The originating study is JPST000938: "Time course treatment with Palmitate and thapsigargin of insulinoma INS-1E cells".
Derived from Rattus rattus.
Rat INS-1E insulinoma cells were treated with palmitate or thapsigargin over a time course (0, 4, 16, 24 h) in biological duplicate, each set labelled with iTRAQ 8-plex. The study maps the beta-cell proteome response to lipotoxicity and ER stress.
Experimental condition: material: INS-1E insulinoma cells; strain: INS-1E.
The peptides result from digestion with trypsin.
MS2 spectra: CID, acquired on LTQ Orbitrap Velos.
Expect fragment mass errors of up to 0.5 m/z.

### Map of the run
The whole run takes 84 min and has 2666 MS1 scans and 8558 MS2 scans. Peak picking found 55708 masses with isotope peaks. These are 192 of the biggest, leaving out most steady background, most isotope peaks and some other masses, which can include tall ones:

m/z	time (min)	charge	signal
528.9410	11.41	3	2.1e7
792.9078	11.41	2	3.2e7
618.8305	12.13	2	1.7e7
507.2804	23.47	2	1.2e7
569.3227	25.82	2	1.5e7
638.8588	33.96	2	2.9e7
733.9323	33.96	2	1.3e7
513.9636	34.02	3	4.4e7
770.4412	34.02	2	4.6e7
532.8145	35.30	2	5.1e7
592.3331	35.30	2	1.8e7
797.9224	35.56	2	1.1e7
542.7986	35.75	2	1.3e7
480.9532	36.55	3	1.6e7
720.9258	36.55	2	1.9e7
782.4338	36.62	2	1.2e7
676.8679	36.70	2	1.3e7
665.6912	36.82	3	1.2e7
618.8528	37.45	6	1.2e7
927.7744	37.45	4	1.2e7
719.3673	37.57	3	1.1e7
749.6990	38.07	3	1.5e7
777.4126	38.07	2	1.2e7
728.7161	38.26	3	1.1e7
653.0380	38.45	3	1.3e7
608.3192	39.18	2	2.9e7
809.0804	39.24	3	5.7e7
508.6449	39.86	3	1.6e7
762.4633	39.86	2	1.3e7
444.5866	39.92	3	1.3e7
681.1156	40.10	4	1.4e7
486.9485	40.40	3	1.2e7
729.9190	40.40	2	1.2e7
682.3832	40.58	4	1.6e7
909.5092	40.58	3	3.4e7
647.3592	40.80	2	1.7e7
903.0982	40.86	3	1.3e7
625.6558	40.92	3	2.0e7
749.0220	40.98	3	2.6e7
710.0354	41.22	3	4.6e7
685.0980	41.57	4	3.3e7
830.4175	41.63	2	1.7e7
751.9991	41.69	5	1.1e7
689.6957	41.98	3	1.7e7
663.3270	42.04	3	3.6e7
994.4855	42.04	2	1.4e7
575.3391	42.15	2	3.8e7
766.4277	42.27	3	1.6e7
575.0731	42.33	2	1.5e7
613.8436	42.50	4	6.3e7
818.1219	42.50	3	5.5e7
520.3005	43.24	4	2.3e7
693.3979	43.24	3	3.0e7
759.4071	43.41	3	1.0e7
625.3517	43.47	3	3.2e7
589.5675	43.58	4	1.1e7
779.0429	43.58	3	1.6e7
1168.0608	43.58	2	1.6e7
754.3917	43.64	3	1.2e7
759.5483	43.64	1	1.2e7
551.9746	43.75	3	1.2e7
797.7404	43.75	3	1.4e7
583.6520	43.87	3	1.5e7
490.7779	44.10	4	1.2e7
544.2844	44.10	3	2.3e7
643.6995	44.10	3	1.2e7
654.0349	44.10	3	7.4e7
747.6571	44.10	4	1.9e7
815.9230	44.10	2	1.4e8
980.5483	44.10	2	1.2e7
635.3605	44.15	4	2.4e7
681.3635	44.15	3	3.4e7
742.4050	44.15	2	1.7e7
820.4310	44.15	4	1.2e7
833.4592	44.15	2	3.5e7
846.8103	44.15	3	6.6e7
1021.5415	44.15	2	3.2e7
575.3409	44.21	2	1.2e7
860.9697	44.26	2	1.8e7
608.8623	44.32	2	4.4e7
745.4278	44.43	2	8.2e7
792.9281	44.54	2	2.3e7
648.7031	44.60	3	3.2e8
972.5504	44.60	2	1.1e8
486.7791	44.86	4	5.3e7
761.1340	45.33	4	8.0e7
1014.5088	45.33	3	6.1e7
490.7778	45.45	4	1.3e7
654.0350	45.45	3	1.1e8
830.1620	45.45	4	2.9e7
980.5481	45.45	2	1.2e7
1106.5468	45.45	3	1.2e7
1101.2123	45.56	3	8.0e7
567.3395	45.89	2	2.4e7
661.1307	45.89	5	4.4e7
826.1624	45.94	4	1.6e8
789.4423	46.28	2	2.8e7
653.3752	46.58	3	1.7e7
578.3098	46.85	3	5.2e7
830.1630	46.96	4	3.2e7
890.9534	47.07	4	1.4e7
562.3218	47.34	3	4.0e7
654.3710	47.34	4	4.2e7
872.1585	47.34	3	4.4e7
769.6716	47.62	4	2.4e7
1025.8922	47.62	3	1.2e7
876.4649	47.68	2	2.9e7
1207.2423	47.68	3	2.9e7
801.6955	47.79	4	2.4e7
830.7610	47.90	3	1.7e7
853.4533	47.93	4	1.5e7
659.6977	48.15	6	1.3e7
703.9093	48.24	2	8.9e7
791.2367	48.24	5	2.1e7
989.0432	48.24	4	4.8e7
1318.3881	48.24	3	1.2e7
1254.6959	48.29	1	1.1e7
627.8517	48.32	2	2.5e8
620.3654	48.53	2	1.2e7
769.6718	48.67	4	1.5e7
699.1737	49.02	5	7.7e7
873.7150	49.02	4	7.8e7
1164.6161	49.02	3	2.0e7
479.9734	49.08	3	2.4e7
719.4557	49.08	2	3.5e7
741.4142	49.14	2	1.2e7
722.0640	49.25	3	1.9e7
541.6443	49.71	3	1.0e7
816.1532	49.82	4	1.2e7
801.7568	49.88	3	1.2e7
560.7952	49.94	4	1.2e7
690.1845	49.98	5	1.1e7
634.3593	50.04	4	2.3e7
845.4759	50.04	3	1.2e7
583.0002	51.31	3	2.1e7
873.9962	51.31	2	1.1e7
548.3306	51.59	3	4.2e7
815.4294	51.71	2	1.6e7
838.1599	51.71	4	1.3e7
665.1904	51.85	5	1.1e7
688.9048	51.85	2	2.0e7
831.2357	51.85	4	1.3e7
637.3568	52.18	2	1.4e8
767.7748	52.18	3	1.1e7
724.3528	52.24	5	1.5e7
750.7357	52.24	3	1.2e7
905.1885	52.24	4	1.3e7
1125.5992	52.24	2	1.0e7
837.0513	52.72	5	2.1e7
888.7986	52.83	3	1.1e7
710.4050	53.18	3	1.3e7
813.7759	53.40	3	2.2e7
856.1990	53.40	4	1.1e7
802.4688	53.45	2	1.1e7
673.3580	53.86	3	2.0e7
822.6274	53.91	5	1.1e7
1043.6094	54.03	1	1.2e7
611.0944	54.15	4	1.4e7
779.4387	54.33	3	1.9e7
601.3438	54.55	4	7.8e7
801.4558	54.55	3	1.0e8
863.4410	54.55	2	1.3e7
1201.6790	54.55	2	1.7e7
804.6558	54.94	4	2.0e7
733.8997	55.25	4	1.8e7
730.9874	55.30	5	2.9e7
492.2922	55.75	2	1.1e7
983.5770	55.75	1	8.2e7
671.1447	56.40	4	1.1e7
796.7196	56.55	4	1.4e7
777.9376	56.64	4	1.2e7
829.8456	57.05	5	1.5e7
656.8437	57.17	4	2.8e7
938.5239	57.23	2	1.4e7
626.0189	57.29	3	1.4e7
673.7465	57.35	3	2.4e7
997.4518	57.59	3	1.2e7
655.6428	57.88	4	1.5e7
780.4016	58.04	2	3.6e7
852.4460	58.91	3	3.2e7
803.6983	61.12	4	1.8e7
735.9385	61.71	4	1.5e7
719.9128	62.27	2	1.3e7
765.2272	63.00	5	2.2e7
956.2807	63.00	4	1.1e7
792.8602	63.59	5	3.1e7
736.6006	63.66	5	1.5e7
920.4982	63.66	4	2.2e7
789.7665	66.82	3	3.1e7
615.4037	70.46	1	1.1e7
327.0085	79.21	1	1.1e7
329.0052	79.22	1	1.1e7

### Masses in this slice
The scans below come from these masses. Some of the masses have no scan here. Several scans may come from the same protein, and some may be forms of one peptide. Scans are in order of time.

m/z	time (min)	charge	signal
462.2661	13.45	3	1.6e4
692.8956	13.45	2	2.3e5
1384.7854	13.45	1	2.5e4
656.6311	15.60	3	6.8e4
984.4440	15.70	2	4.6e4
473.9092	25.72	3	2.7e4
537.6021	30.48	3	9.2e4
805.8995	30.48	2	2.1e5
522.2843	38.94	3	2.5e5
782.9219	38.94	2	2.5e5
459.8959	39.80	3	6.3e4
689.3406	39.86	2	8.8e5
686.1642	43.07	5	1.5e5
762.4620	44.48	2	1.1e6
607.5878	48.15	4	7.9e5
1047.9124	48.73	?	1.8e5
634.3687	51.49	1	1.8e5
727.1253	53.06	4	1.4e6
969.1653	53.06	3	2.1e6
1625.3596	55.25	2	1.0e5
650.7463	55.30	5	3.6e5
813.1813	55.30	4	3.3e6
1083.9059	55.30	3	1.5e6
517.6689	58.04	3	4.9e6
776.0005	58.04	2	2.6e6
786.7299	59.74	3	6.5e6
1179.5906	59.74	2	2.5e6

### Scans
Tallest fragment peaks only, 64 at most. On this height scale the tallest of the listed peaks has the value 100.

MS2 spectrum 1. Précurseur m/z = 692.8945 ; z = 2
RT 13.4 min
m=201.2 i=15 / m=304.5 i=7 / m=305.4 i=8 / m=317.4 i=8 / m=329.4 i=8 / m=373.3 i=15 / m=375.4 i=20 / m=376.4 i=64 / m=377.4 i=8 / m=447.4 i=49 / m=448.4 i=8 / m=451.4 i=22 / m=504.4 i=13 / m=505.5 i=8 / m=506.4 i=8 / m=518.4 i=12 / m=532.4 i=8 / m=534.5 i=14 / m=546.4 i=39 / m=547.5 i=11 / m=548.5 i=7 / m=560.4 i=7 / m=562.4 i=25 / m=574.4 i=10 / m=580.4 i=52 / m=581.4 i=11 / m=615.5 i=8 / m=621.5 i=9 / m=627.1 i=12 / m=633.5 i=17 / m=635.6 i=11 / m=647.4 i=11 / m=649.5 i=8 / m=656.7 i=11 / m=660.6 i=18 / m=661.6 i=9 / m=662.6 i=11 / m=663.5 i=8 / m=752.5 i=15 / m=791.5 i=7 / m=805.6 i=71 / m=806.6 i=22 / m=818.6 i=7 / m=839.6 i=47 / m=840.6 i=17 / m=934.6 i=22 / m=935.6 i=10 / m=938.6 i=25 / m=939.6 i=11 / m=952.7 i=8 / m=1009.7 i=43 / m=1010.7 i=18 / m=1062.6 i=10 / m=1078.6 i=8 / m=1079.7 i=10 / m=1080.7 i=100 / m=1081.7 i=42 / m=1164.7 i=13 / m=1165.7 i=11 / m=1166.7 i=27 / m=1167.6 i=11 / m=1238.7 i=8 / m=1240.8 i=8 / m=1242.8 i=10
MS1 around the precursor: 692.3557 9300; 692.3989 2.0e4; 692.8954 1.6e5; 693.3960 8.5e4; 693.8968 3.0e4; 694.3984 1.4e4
Annotated peaks:
y1 +K(itraq8) 451.4
y2 +E 580.4
y4 +GD 752.5
y5 +S 839.6
y6 +V 938.6
y7 +A 1009.7
b1 +(itraq8)-A 376.4
b2 +A 447.4
b3 +V 546.4
b4 +S 633.5
b6 +GD 805.6
b7 +E 934.6
b4-H2O 615.5
a3 518.4
b1 isotope 377.4
b2 isotope 448.4
b3 isotope 547.5
y2 isotope 581.4
b6 isotope 806.6
y5 isotope 840.6
b7 isotope 935.6
y6 isotope 939.6
y7 isotope 1010.7
Proposed sequence: (itraq8)-AAVSGDEK(itraq8)
Conf.: 0.99

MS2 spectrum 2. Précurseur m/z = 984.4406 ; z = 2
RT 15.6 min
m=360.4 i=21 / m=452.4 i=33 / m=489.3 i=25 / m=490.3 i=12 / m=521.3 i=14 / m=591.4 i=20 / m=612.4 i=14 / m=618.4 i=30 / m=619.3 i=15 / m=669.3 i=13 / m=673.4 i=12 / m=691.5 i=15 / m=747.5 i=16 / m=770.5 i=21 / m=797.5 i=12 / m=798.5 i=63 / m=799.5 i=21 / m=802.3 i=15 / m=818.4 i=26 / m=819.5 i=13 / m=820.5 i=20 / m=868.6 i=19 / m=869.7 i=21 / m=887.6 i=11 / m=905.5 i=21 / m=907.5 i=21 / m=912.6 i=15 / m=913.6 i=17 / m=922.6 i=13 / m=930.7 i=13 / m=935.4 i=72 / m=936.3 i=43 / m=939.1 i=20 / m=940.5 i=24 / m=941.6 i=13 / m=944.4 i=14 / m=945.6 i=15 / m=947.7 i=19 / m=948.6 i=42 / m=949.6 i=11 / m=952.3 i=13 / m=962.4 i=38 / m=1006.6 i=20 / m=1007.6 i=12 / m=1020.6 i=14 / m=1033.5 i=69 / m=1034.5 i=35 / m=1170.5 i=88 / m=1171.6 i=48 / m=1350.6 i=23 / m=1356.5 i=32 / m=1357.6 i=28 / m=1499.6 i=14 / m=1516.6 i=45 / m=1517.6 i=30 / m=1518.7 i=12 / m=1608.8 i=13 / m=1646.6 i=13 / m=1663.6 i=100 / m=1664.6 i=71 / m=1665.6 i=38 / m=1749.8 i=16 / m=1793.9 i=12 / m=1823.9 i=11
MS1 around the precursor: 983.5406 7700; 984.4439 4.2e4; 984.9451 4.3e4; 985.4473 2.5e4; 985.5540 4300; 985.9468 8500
Annotated peaks:
y3 +NAR 360.4
y4 +E 489.3
y5 +E 618.4
y6 +E 747.5
y7 +A 818.4
y8 +S 905.5
y9 +G 962.4
y10 +A 1033.5
y11 +H 1170.5
y13 +GE 1356.5
y14 +C(cam) 1516.6
b1 +(itraq8)-F 452.4
b2 +C(cam) 612.4
b3 +G 669.3
b4 +E 798.5
b5 +H 935.4
b6 +A 1006.6
b10 1350.6
b12 +EE 1608.8
b14 +NA 1793.9
y9-H2O 944.4
y14-NH3 1499.6
a4 770.5
a5 907.5
y5 isotope 619.3
b4 isotope 799.5
y7 isotope 819.5
b5 isotope 936.3
b6 isotope 1007.6
y10 isotope 1034.5
y11 isotope 1171.6
y13 isotope 1357.6
y14 isotope 1517.6
Proposed sequence: (itraq8)-FC(cam)GEHAGSAEEENAR
Conf.: 0.99

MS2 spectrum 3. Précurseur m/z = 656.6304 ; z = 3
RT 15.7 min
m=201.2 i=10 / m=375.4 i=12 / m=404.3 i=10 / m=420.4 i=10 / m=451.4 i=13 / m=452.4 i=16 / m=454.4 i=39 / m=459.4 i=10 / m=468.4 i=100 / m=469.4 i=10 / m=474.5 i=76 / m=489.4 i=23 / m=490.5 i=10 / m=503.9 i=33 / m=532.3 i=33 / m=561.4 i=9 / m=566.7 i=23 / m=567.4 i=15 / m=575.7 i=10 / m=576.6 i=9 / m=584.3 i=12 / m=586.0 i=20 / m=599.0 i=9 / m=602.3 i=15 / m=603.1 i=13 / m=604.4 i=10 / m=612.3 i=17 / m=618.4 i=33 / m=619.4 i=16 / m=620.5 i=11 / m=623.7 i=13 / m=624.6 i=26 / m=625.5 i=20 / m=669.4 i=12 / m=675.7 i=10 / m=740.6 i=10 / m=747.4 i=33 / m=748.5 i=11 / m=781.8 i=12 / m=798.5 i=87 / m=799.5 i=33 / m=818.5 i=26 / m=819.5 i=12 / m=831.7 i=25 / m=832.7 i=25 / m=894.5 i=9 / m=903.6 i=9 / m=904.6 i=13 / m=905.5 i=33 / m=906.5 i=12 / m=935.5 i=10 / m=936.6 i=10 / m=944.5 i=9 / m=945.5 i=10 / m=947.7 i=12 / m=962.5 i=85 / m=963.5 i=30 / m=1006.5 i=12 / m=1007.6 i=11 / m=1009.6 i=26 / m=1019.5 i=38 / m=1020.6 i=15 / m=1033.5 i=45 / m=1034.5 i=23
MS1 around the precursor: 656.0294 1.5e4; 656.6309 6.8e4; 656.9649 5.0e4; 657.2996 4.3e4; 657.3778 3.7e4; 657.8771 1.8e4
Same neutral mass as scan 2, at another charge and at about the same time. Recurring here: scan 2's b6, y4, y5, y6, y7, y8, y9 and y10.
Annotated peaks:
y4 489.4
y5 +E 618.4
y6 +E 747.4
y7 +A 818.5
y8 +S 905.5
y9 +G 962.5
y10 +A 1033.5
y11++ +H 586.0
b1 +(itraq8)-F 452.4
b2 +C(cam) 612.3
b3 +G 669.4
b4 +E 798.5
b5 +H 935.5
b5++ 468.4
b6 +A 1006.5
b6++ 503.9
b7++ +G 532.3
b11++ 740.6
y9-NH3 945.5
a2 584.3
y4 isotope 490.5
y5 isotope 619.4
y6 isotope 748.5
b4 isotope 799.5
y7 isotope 819.5
y8 isotope 906.5
y9 isotope 963.5
y10 isotope 1034.5
Proposed sequence: (itraq8)-FC(cam)GEHAGSAEEENAR
Conf.: 0.99

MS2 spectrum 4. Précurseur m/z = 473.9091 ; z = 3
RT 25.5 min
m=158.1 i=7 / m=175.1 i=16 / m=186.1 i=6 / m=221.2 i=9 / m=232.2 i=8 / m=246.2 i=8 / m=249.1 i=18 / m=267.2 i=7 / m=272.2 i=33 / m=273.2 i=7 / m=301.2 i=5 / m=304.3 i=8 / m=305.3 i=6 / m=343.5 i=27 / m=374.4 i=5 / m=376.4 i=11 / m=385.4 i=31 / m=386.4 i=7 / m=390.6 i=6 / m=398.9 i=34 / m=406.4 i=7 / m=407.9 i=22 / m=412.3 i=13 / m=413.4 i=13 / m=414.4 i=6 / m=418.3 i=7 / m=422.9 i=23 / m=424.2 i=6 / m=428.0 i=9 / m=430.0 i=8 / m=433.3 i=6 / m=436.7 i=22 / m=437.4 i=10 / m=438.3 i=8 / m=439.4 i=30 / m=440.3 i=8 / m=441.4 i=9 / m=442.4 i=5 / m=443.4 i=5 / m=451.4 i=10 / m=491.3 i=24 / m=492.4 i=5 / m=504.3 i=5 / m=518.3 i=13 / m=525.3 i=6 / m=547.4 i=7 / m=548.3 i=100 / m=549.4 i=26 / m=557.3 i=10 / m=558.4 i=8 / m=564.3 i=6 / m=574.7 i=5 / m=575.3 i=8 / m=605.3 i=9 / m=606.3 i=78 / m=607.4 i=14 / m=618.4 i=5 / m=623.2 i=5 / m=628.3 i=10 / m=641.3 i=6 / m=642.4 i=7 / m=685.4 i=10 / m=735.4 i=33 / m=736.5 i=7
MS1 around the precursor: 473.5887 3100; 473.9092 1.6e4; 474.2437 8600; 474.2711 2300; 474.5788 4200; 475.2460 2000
Annotated peaks:
y1 +R 175.1
y2 +P 272.2
y3 +I 385.4
y4 +Y 548.3
y5 +H 685.4
y5++ 343.5
y6++ +E 407.9
b1 +(itraq8)-A 376.4
b2 +D 491.3
b3 +D 606.3
b4 +E 735.4
b5++ +H 436.7
b6++ +Y 518.3
y1-NH3 158.1
y6-H2O++ 398.9
y3 isotope 386.4
b2 isotope 492.4
y4 isotope 549.4
b3 isotope 607.4
b4 isotope 736.5
Proposed sequence: (itraq8)-ADDEHYIPR
Conf.: 0.99

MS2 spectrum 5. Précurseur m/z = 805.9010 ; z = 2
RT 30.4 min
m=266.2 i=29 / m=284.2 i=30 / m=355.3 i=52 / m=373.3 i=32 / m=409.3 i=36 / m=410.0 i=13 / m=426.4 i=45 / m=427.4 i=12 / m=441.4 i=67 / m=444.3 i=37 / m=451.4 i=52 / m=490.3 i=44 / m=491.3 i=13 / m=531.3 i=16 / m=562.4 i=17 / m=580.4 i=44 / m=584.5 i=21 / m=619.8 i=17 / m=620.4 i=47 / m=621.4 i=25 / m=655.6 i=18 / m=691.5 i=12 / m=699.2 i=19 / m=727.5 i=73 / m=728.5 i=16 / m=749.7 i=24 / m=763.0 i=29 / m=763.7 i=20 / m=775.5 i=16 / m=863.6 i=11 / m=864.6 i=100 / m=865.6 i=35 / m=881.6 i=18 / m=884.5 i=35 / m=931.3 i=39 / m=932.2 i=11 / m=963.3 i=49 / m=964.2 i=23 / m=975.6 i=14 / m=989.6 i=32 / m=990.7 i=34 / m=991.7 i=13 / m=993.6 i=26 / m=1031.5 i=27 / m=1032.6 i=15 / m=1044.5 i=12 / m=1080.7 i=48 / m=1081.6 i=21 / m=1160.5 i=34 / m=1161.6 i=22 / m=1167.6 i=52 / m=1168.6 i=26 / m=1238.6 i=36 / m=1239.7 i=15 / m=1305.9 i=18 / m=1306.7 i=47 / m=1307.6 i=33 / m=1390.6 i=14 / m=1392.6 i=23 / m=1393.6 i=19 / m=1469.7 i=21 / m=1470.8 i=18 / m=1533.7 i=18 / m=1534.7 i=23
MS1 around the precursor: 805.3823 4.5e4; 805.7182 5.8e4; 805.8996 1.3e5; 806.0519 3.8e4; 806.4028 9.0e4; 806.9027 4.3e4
Annotated peaks:
y1 +K(itraq8) 451.4
y2 +E 580.4
y3 +F 727.5
y4 +H 864.6
y5 +E 993.6
y6 +S 1080.7
y7 +S 1167.6
y7++ 584.5
y8 +A 1238.6
y8++ 619.8
y9++ +A 655.6
y10++ +S 699.2
y11++ +T 749.7
b4 373.3
b5 +A 444.3
b6 +S 531.3
b9 +SEH 884.5
b10 +F 1031.5
b11 +E 1160.5
y2-H2O 562.4
y5-H2O 975.6
b3-H2O 284.2
b4-H2O 355.3
b5-H2O 426.4
b5-H2O isotope 427.4
y3 isotope 728.5
y4 isotope 865.6
b10 isotope 1032.6
y6 isotope 1081.6
b11 isotope 1161.6
y7 isotope 1168.6
y8 isotope 1239.7
Proposed sequence: (ac)-ATSAASSEHFEK(itraq8)
Conf.: 0.99

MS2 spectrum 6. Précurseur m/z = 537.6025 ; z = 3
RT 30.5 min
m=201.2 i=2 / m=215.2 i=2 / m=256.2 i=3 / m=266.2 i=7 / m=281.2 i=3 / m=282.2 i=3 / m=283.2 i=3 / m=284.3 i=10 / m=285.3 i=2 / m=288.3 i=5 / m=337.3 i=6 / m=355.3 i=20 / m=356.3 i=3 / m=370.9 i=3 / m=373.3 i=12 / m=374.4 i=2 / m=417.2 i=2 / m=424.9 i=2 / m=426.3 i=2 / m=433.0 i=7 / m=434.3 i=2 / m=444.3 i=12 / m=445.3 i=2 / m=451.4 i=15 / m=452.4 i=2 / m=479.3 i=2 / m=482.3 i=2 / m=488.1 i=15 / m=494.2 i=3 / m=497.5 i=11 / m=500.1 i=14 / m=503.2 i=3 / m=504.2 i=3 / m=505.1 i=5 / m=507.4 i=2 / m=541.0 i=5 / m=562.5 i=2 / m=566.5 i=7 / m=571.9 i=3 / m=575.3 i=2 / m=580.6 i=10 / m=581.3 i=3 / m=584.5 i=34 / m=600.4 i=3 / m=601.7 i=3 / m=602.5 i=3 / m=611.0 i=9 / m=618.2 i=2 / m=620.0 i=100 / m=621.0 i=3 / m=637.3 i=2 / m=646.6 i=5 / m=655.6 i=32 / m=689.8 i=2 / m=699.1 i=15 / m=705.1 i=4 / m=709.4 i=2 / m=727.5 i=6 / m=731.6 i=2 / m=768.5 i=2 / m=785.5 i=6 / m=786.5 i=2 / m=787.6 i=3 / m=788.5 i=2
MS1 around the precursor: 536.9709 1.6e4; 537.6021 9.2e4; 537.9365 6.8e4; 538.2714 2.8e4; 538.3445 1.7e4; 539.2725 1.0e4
The same neutral mass as scan 5, in a different charge state and at about the same time. Shared peaks include that scan's b5, y1, y2, y3, y7++, y8++, y9++ and y10++.
Annotated peaks:
y1 +K(itraq8) 451.4
y2 +E 580.6
y3 +F 727.5
y5++ +EH 497.5
y6++ +S 541.0
y7++ +S 584.5
y8++ +A 620.0
y9++ +A 655.6
y10++ +S 699.1
y11+++ +T 500.1
b2 +(ac)-AT 215.2
b4 +SA 373.3
b5 +A 444.3
b6++ +S 266.2
y8-H2O++ 611.0
b3-H2O 284.3
b4 isotope 374.4
b5 isotope 445.3
y1 isotope 452.4
Proposed sequence: (ac)-ATSAASSEHFEK(itraq8)
Conf.: 0.99

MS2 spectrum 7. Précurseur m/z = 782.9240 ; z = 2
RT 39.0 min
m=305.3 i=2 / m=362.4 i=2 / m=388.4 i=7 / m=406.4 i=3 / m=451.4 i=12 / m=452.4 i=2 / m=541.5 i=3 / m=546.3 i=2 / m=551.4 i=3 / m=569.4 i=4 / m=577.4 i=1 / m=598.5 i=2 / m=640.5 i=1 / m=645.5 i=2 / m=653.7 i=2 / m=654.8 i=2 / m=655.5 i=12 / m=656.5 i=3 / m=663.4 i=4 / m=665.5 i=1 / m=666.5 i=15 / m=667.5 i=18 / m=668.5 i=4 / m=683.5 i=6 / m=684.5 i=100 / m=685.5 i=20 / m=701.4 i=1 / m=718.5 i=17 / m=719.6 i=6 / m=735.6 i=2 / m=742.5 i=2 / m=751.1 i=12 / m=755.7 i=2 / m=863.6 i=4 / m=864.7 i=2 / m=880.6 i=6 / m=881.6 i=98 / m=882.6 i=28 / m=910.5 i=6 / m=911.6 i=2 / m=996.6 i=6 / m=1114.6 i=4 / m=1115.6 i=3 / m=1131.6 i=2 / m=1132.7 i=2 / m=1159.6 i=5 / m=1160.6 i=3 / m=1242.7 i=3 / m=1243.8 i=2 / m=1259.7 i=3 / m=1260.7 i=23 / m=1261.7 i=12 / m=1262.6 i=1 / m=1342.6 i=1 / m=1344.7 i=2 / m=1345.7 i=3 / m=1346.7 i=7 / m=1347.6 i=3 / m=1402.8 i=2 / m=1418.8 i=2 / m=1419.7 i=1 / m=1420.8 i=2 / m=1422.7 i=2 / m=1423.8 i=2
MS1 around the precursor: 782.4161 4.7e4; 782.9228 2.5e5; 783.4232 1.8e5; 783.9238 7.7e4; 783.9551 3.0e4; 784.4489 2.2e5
Annotated peaks:
y1 +K(itraq8) 451.4
y2 +F 598.5
y3 +G 655.5
y5 +PE 881.6
y6 +D 996.6
y7 +Y 1159.6
b1 +(itraq8)-T 406.4
b2 +Y 569.4
b3 +D 684.5
b5 +PE 910.5
b7 +GF 1114.6
y5-H2O 863.6
b2-H2O 551.4
b3-H2O 666.5
b3-NH3 667.5
a2 541.5
y1 isotope 452.4
b3-NH3 isotope 668.5
b3 isotope 685.5
y5-H2O isotope 864.7
y5 isotope 882.6
b5 isotope 911.6
b7 isotope 1115.6
y7 isotope 1160.6
Proposed sequence: (itraq8)-TYDPEGFK(itraq8)
Conf.: 0.99

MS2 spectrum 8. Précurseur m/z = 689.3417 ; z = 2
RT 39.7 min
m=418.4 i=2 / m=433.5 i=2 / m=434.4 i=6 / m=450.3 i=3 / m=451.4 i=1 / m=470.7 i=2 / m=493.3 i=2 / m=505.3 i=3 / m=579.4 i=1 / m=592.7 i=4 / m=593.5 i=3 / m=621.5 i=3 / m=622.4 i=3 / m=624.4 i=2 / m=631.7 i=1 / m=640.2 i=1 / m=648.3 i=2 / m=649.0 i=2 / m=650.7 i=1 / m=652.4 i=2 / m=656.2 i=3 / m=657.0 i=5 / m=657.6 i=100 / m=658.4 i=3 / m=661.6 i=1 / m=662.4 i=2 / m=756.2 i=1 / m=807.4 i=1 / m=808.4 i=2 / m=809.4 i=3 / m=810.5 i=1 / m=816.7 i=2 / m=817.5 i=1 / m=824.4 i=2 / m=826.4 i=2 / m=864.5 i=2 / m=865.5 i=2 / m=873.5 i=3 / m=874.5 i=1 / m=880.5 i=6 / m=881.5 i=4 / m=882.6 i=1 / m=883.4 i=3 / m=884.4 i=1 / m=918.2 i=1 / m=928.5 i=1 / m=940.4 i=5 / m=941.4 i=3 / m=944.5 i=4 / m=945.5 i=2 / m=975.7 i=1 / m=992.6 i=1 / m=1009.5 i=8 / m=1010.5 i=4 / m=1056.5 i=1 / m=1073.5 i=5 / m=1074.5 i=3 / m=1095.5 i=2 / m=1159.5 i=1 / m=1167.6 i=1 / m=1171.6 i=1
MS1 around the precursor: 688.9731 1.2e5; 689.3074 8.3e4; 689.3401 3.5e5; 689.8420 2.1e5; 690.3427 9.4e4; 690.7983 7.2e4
Annotated peaks:
y3 +QFR 450.3
y6 +FM(ox)E 873.5
y7 +A 944.5
b1 +(itraq8)-E 434.4
b2 +A 505.3
b3 +F 652.4
y3 isotope 451.4
y6 isotope 874.5
y7 isotope 945.5
Proposed sequence: (itraq8)-EAFM(ox)EQFR
Conf.: 0.90

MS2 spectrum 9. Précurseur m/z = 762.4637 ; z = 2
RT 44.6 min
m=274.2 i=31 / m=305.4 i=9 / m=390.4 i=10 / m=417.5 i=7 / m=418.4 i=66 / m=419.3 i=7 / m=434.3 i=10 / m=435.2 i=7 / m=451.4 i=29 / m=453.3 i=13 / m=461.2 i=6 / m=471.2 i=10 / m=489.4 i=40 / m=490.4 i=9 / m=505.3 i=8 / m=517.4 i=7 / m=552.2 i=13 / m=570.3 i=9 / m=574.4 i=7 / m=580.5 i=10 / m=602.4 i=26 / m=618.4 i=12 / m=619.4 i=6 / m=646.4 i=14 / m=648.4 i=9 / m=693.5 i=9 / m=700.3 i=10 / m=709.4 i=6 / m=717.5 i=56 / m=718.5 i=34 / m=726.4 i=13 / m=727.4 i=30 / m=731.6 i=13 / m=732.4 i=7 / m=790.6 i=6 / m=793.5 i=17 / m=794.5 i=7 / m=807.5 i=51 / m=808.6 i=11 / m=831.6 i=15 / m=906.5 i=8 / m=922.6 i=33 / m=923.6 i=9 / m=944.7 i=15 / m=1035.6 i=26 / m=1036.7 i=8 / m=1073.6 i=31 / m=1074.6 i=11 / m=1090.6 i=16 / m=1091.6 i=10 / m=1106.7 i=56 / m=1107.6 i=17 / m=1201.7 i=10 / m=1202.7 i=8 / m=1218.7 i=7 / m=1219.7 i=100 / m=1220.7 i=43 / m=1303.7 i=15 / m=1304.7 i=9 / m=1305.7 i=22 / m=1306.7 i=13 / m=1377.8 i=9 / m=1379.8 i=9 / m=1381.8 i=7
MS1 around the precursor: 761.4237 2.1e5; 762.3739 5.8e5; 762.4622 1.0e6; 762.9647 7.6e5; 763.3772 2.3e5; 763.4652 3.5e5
Annotated peaks:
y1 +K(itraq8) 451.4
y2 +E 580.5
y3 +L 693.5
y4 +N 807.5
y5 +D 922.6
y6 +I 1035.6
y7 +A 1106.7
b1 +(itraq8)-L 418.4
b2 +A 489.4
b3 +I 602.4
b4 +D 717.5
b5 +N 831.6
b6 +L 944.7
b7 +E 1073.6
y1-NH3 434.3
y4-NH3 790.6
a1 390.4
a2 461.2
a3 574.4
b1 isotope 419.3
b2 isotope 490.4
b4 isotope 718.5
y4 isotope 808.6
y5 isotope 923.6
y6 isotope 1036.7
b7 isotope 1074.6
y7 isotope 1107.6
Proposed sequence: (itraq8)-LAIDNLEK(itraq8)
Conf.: 0.99

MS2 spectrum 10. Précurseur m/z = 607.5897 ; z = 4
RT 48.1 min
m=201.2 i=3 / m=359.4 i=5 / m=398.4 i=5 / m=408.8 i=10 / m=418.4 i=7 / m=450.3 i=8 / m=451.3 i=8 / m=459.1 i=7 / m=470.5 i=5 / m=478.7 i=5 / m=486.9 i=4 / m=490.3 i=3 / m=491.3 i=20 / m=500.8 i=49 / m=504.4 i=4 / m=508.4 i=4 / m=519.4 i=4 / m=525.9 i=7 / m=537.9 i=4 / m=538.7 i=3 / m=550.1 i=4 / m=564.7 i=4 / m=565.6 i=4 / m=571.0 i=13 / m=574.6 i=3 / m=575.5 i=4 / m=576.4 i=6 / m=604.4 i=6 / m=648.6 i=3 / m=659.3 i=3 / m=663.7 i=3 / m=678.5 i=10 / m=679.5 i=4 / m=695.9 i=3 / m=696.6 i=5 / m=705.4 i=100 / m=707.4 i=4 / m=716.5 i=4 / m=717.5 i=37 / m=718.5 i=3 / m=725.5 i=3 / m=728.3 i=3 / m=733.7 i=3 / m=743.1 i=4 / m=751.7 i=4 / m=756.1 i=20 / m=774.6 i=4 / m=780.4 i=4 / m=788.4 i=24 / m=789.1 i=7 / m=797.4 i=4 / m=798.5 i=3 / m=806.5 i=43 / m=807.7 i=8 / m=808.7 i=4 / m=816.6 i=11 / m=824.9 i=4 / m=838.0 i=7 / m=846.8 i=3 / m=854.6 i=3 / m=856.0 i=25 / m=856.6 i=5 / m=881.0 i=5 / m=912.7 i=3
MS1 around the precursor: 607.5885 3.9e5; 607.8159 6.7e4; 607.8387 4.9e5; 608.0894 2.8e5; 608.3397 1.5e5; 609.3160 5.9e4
Annotated peaks:
y4 418.4
y9++ 705.4
y10++ +T 756.1
y11++ +T 806.5
y12++ +V 856.0
y12+++ 571.0
y13++ +I 912.7
b2 +(itraq8)-AD 491.3
b3 +L 604.4
b4 +I 717.5
b5 +V 816.6
b5++ 408.8
b4 isotope 718.5
Proposed sequence: (itraq8)-ADLIVTTPEK(itraq8)W(diox)DGVSR
Conf.: 0.65
Close rivals: anything else, 0.35

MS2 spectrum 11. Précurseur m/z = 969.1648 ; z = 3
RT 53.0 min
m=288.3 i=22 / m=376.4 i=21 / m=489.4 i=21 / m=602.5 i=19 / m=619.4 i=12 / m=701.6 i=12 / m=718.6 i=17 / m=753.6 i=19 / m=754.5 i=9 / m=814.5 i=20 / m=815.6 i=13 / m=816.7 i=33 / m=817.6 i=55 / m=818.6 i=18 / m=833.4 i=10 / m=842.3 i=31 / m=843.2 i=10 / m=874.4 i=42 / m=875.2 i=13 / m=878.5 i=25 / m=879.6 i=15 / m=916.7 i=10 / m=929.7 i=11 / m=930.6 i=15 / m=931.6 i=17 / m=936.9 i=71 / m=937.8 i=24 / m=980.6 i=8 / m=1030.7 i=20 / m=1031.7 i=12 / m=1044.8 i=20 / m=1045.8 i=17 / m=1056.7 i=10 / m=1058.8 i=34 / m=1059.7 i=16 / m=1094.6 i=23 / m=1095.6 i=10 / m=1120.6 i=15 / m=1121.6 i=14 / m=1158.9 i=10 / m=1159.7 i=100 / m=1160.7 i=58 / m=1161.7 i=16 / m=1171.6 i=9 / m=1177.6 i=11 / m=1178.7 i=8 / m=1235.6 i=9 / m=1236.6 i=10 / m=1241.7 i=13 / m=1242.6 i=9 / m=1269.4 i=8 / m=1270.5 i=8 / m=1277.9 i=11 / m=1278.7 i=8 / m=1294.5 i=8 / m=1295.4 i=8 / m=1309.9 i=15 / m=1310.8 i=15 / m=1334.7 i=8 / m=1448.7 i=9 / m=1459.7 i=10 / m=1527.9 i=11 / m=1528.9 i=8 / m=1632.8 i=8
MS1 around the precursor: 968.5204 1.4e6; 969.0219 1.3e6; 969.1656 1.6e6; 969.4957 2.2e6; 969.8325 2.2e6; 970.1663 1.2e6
Annotated peaks:
y2 +IR 288.3
y8 980.6
y9 +N 1094.6
y10 +F 1241.7
y15++ 874.4
b3 +(itraq8)-SVQ 619.4
b4 +V 718.6
b7 +VNL 1044.8
b8 +D 1159.7
b12 1527.9
y14-NH3 1632.8
y14-H2O++ 816.7
b3-NH3 602.5
b4-NH3 701.6
b10-NH3 1310.8
b5 or y7 817.6
b6 or y16++ 931.6
b21++ or b10-H2O 1309.9
b7 isotope 1045.8
y9 isotope 1095.6
b8 isotope 1160.7
y10 isotope 1242.6
b12 isotope 1528.9
Proposed sequence: (itraq8)-SVQVVNLDPAAEHFNYPVM(ox)ADIR
Conf.: 0.99

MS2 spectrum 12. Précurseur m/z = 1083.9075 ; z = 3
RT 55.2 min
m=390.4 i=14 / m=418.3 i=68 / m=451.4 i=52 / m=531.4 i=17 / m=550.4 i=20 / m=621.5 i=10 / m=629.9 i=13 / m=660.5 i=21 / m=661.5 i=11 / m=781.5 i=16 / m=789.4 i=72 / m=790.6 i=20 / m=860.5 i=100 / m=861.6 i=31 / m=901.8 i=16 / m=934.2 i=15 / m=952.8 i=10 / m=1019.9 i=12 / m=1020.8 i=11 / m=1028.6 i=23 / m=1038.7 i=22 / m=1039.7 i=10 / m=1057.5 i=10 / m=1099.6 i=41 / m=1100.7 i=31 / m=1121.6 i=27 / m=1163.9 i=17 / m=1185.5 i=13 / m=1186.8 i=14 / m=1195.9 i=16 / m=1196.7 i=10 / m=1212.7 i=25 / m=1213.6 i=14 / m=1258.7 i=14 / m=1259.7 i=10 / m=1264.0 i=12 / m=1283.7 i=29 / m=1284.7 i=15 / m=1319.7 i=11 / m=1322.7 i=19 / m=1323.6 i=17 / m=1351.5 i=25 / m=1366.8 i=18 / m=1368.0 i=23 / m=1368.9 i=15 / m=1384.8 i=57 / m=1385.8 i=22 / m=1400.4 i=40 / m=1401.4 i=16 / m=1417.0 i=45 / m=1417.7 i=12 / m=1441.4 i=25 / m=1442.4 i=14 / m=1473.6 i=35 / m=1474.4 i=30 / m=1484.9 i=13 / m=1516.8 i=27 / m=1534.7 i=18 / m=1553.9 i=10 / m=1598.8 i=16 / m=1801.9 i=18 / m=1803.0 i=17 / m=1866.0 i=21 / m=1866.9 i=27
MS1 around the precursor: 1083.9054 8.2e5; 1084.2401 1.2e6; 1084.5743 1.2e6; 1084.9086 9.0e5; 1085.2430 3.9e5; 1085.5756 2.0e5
Annotated peaks:
y1 +K(itraq8) 451.4
y2 +V 550.4
y3 +A 621.5
y4 +C(cam) 781.5
y6 +EQ 1038.7
y8 +HM(ox) 1322.7
y10 +FE 1598.8
y13 +PAV 1866.0
y15++ +AT 1019.9
y19++ 1195.9
y23++ 1417.0
b1 +(itraq8)-I 418.3
b2 +I 531.4
b3 +E 660.5
b4 +E 789.4
b5 +A 860.5
b7 +PA 1028.6
b8 +A 1099.6
b9 +I 1212.7
b10 +A 1283.7
b11 +T 1384.8
b23++ 1400.4
y19-H2O++ 1186.8
b11-H2O 1366.8
b3 isotope 661.5
b4 isotope 790.6
b5 isotope 861.6
y6 isotope 1039.7
b8 isotope 1100.7
b9 isotope 1213.6
b10 isotope 1284.7
y8 isotope 1323.6
b11 isotope 1385.8
y13 isotope 1866.9
Proposed sequence: (itraq8)-IIEEAPAAIATPAVFEHM(ox)EQC(cam)AVK(itraq8)
Conf.: 0.99

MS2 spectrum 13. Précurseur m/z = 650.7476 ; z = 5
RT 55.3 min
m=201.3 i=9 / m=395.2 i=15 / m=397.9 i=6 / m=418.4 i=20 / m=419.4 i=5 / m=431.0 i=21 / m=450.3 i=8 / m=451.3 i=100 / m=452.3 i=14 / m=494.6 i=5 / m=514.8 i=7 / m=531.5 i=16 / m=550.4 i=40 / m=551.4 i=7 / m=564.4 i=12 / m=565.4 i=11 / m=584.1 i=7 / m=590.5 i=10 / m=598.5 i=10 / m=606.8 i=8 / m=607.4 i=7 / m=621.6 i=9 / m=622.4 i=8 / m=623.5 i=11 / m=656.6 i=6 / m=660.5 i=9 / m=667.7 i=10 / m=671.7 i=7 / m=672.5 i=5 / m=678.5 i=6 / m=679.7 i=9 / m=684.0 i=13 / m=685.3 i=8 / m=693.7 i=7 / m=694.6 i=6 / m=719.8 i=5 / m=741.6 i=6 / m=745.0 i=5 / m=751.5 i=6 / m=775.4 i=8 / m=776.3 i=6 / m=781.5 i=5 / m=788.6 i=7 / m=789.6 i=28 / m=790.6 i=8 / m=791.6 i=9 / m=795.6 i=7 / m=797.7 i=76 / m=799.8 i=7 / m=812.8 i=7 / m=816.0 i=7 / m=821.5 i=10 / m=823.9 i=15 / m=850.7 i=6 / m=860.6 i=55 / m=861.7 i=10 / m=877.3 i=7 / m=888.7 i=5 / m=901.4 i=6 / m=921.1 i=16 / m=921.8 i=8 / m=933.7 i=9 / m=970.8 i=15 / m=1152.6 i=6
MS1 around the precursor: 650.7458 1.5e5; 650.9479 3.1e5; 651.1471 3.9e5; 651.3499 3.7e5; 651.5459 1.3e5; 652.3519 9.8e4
The same neutral mass as scan 12, at another charge and at about the same time. Recurring here: that scan's b2, b3, b4, b5, y1, y2, y3 and y4.
Annotated peaks:
y1 +K(itraq8) 451.3
y2 +V 550.4
y3 +A 621.6
y4 +C(cam) 781.5
y12+++ 590.5
y13++ +P 933.7
y19+++ 797.7
y20+++ +A 821.5
b1 +(itraq8)-I 418.4
b2 +I 531.5
b3 +E 660.5
b4 +E 789.6
b5 +A 860.6
b5++ 431.0
b1 isotope 419.4
y1 isotope 452.3
y2 isotope 551.4
b4 isotope 790.6
b5 isotope 861.7
Proposed sequence: (itraq8)-IIEEAPAAIATPAVFEHM(ox)EQC(cam)AVK(itraq8)
Conf.: 0.99

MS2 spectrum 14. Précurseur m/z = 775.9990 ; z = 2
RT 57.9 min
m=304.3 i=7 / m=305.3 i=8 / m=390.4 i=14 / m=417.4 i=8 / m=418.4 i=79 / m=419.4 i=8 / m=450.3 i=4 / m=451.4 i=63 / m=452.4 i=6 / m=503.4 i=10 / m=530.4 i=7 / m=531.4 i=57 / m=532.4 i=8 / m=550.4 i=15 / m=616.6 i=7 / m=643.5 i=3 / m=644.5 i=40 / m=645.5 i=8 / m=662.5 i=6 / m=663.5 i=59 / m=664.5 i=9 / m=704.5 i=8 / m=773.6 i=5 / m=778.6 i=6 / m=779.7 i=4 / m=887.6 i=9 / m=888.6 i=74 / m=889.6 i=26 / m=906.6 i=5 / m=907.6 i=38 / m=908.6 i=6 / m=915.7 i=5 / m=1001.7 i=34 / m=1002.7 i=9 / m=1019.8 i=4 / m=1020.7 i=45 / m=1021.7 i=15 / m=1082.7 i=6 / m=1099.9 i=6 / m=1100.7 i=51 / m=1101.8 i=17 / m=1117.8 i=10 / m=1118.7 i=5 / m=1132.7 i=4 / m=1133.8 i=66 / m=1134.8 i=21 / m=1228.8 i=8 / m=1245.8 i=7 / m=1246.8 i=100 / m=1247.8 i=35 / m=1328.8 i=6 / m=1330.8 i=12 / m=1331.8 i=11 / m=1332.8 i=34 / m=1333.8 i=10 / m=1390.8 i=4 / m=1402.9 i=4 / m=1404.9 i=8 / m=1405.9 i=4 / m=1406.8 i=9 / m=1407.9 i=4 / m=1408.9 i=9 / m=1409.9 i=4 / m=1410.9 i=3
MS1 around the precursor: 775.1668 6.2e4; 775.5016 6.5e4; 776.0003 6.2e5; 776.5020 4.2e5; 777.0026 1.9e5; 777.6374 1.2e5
Annotated peaks:
y1 +K(itraq8) 451.4
y2 +V 550.4
y3 +L 663.5
y4 +D 778.6
y5 +E 907.6
y6 +L 1020.7
y7 +L 1133.8
b1 +(itraq8)-L 418.4
b2 +L 531.4
b3 +L 644.5
b4 +E 773.6
b5 +D 888.6
b6 +L 1001.7
b7 +V 1100.7
b7-H2O 1082.7
a1 390.4
a2 503.4
a3 616.6
b1 isotope 419.4
y1 isotope 452.4
y3 isotope 664.5
y4 isotope 779.7
y5 isotope 908.6
y6 isotope 1021.7
b7 isotope 1101.8
y7 isotope 1134.8
Proposed sequence: (itraq8)-LLLEDLVK(itraq8)
Conf.: 0.99

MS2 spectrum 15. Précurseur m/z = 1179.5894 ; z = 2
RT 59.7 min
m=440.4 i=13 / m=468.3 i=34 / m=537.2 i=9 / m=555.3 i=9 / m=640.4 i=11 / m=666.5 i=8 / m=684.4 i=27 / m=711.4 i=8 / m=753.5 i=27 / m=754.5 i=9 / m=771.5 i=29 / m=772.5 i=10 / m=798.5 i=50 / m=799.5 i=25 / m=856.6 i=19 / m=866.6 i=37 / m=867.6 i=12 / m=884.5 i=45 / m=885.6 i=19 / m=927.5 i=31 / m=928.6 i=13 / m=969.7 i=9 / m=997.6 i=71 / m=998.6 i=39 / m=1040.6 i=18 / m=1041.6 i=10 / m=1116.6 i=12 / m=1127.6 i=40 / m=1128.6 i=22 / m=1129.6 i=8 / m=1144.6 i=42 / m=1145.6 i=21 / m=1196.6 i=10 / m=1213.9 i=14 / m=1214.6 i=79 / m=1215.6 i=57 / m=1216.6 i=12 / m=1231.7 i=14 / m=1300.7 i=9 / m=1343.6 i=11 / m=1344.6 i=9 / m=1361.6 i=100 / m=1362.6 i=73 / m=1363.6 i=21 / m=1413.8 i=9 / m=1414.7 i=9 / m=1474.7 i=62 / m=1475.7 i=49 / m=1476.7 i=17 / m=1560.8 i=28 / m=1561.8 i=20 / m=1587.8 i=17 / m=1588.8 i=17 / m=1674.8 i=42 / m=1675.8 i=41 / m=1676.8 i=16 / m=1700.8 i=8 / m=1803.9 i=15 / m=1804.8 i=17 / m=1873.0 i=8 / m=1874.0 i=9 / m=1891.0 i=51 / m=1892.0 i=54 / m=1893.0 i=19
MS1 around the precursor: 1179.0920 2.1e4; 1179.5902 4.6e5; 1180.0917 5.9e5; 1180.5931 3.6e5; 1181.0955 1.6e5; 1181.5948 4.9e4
Annotated peaks:
y5 640.4
y6 +A 711.4
y7 +S 798.5
y8 +E 927.5
y9 +L 1040.6
y10 +S 1127.6
y11 +S 1214.6
y12 +F 1361.6
y13 +L 1474.7
y14 +L 1587.8
y15 +S 1674.8
y16 +E 1803.9
y17 +S 1891.0
b1 +(itraq8)-Y 468.3
b2 +S 555.3
b3 +E 684.4
b4 +S 771.5
b5 +L 884.5
b6 +L 997.6
b7 +F 1144.6
b8 +S 1231.7
b11 +SLE 1560.8
y11-H2O 1196.6
y12-H2O 1343.6
y17-H2O 1873.0
b2-H2O 537.2
b3-H2O 666.5
b4-H2O 753.5
b5-H2O 866.6
b9-H2O 1300.7
b10-H2O 1413.8
b13-H2O 1700.8
a1 440.4
a5 856.6
a6 969.7
a7 1116.6
b4-H2O isotope 754.5
b4 isotope 772.5
y7 isotope 799.5
b5-H2O isotope 867.6
b5 isotope 885.6
y8 isotope 928.6
b6 isotope 998.6
y9 isotope 1041.6
y10 isotope 1128.6
b7 isotope 1145.6
y11 isotope 1215.6
y12-H2O isotope 1344.6
y12 isotope 1362.6
b10-H2O isotope 1414.7
y13 isotope 1475.7
b11 isotope 1561.8
y14 isotope 1588.8
y15 isotope 1675.8
y16 isotope 1804.8
y17-H2O isotope 1874.0
y17 isotope 1892.0
Proposed sequence: (itraq8)-YSESLLFSSLESATYSNR
Conf.: 0.99

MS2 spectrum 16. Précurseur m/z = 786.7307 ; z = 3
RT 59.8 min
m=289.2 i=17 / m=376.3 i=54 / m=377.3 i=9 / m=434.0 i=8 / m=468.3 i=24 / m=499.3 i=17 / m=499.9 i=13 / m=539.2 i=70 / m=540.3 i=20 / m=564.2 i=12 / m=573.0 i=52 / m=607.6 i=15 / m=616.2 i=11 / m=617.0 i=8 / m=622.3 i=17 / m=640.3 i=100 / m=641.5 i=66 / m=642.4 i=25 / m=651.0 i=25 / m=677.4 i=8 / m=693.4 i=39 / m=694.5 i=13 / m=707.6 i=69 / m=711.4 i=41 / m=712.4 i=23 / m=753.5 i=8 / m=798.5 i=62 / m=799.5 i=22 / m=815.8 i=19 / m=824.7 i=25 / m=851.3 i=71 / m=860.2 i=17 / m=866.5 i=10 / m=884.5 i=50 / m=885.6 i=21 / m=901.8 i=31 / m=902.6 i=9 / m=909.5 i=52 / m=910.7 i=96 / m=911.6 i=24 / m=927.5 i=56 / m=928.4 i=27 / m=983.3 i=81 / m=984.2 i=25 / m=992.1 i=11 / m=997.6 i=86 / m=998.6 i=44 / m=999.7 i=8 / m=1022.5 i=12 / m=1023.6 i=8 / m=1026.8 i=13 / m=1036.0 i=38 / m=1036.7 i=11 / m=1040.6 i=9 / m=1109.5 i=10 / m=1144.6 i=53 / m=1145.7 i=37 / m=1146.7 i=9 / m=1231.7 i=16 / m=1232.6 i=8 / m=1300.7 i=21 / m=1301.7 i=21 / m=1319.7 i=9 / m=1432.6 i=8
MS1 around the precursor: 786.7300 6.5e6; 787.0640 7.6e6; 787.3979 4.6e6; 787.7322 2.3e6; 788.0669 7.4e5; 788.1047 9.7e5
The same neutral mass as scan 15, in a different charge state and at about the same time. Recurring here: scan 15's b6, b7, b8, y5, y6, y7, y8 and y9.
Annotated peaks:
y2 +NR 289.2
y3 +S 376.3
y4 +Y 539.2
y5 +T 640.3
y6 +A 711.4
y7 +S 798.5
y8 +E 927.5
y9 +L 1040.6
y10++ +S 564.2
b1 +(itraq8)-Y 468.3
b5 884.5
b6 +L 997.6
b6++ 499.3
b7 +F 1144.6
b8 +S 1231.7
b12++ 824.7
b13++ +A 860.2
b14++ +T 910.7
b15++ +Y 992.1
b16++ +S 1036.0
y5-H2O 622.3
y9-H2O 1022.5
b4-H2O 753.5
b5-H2O 866.5
b9-H2O++ 651.0
b10-H2O++ 707.6
b13-H2O++ 851.3
b15-H2O++ 983.3
y3 isotope 377.3
y4 isotope 540.3
y6 isotope 712.4
y7 isotope 799.5
b5 isotope 885.6
y8 isotope 928.4
b6 isotope 998.6
y9-H2O isotope 1023.6
b7 isotope 1145.7
b8 isotope 1232.6
Proposed sequence: (itraq8)-YSESLLFSSLESATYSNR
Conf.: 0.99

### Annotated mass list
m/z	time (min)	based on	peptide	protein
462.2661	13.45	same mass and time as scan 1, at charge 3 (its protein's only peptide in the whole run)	(itraq8)-AAVSGDEK(itraq8)	Ift140 (rests on one peptide)
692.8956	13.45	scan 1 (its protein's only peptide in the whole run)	(itraq8)-AAVSGDEK(itraq8)	Ift140 (rests on one peptide)
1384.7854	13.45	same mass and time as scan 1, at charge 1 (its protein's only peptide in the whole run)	(itraq8)-AAVSGDEK(itraq8)	Ift140 (rests on one peptide)
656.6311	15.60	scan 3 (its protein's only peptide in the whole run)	(itraq8)-FC(cam)GEHAGSAEEENAR	Trmt13 (rests on one peptide)
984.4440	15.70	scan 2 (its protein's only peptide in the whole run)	(itraq8)-FC(cam)GEHAGSAEEENAR	Trmt13 (rests on one peptide)
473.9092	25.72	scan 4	(itraq8)-ADDEHYIPR	Tubg1
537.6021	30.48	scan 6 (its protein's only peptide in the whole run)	(ac)-ATSAASSEHFEK(itraq8)	Vti1b (rests on one peptide)
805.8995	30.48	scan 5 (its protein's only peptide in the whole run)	(ac)-ATSAASSEHFEK(itraq8)	Vti1b (rests on one peptide)
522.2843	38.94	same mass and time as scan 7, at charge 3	(itraq8)-TYDPEGFK(itraq8)	Nudt11
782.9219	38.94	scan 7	(itraq8)-TYDPEGFK(itraq8)	Nudt11
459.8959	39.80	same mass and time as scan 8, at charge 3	(itraq8)-EAFM(ox)EQFR	Tubg1
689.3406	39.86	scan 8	(itraq8)-EAFM(ox)EQFR	Tubg1
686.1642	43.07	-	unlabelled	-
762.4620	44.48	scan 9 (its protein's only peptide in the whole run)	(itraq8)-LAIDNLEK(itraq8)	Bnip1 (rests on one peptide)
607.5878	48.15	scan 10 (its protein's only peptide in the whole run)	(itraq8)-ADLIVTTPEK(itraq8)W(diox)DGVSR (uncertain)	Ascc3, if the peptide is right (rests on one peptide)
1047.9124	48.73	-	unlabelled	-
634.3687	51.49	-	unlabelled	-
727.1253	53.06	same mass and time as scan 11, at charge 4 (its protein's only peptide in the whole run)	(itraq8)-SVQVVNLDPAAEHFNYPVM(ox)ADIR	Gpn3 (rests on one peptide)
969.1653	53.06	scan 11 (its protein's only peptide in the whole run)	(itraq8)-SVQVVNLDPAAEHFNYPVM(ox)ADIR	Gpn3 (rests on one peptide)
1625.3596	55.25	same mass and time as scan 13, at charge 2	(itraq8)-IIEEAPAAIATPAVFEHM(ox)EQC(cam)AVK(itraq8)	Acaca
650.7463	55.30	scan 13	(itraq8)-IIEEAPAAIATPAVFEHM(ox)EQC(cam)AVK(itraq8)	Acaca
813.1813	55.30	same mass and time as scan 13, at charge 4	(itraq8)-IIEEAPAAIATPAVFEHM(ox)EQC(cam)AVK(itraq8)	Acaca
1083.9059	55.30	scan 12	(itraq8)-IIEEAPAAIATPAVFEHM(ox)EQC(cam)AVK(itraq8)	Acaca
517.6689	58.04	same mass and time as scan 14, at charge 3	(itraq8)-LLLEDLVK(itraq8)	Acaca
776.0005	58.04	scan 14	(itraq8)-LLLEDLVK(itraq8)	Acaca
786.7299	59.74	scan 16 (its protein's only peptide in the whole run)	(itraq8)-YSESLLFSSLESATYSNR	Tomm34 (rests on one peptide)
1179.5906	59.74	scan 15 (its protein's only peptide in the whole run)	(itraq8)-YSESLLFSSLESATYSNR	Tomm34 (rests on one peptide)

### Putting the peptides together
- Scans 4 and 8: 2 peptides of Tubulin gamma-1 chain (Tubg1, P83888, Rattus norvegicus). These scans cover residues 55-63 and 402-409 of its 451 residues.
- Scans 12, 13 and 14: 2 peptides of Acetyl-CoA carboxylase 1 (Acaca, P11497, Rattus norvegicus). These scans cover residues 386-409 and 2221-2228 of its 2345 residues.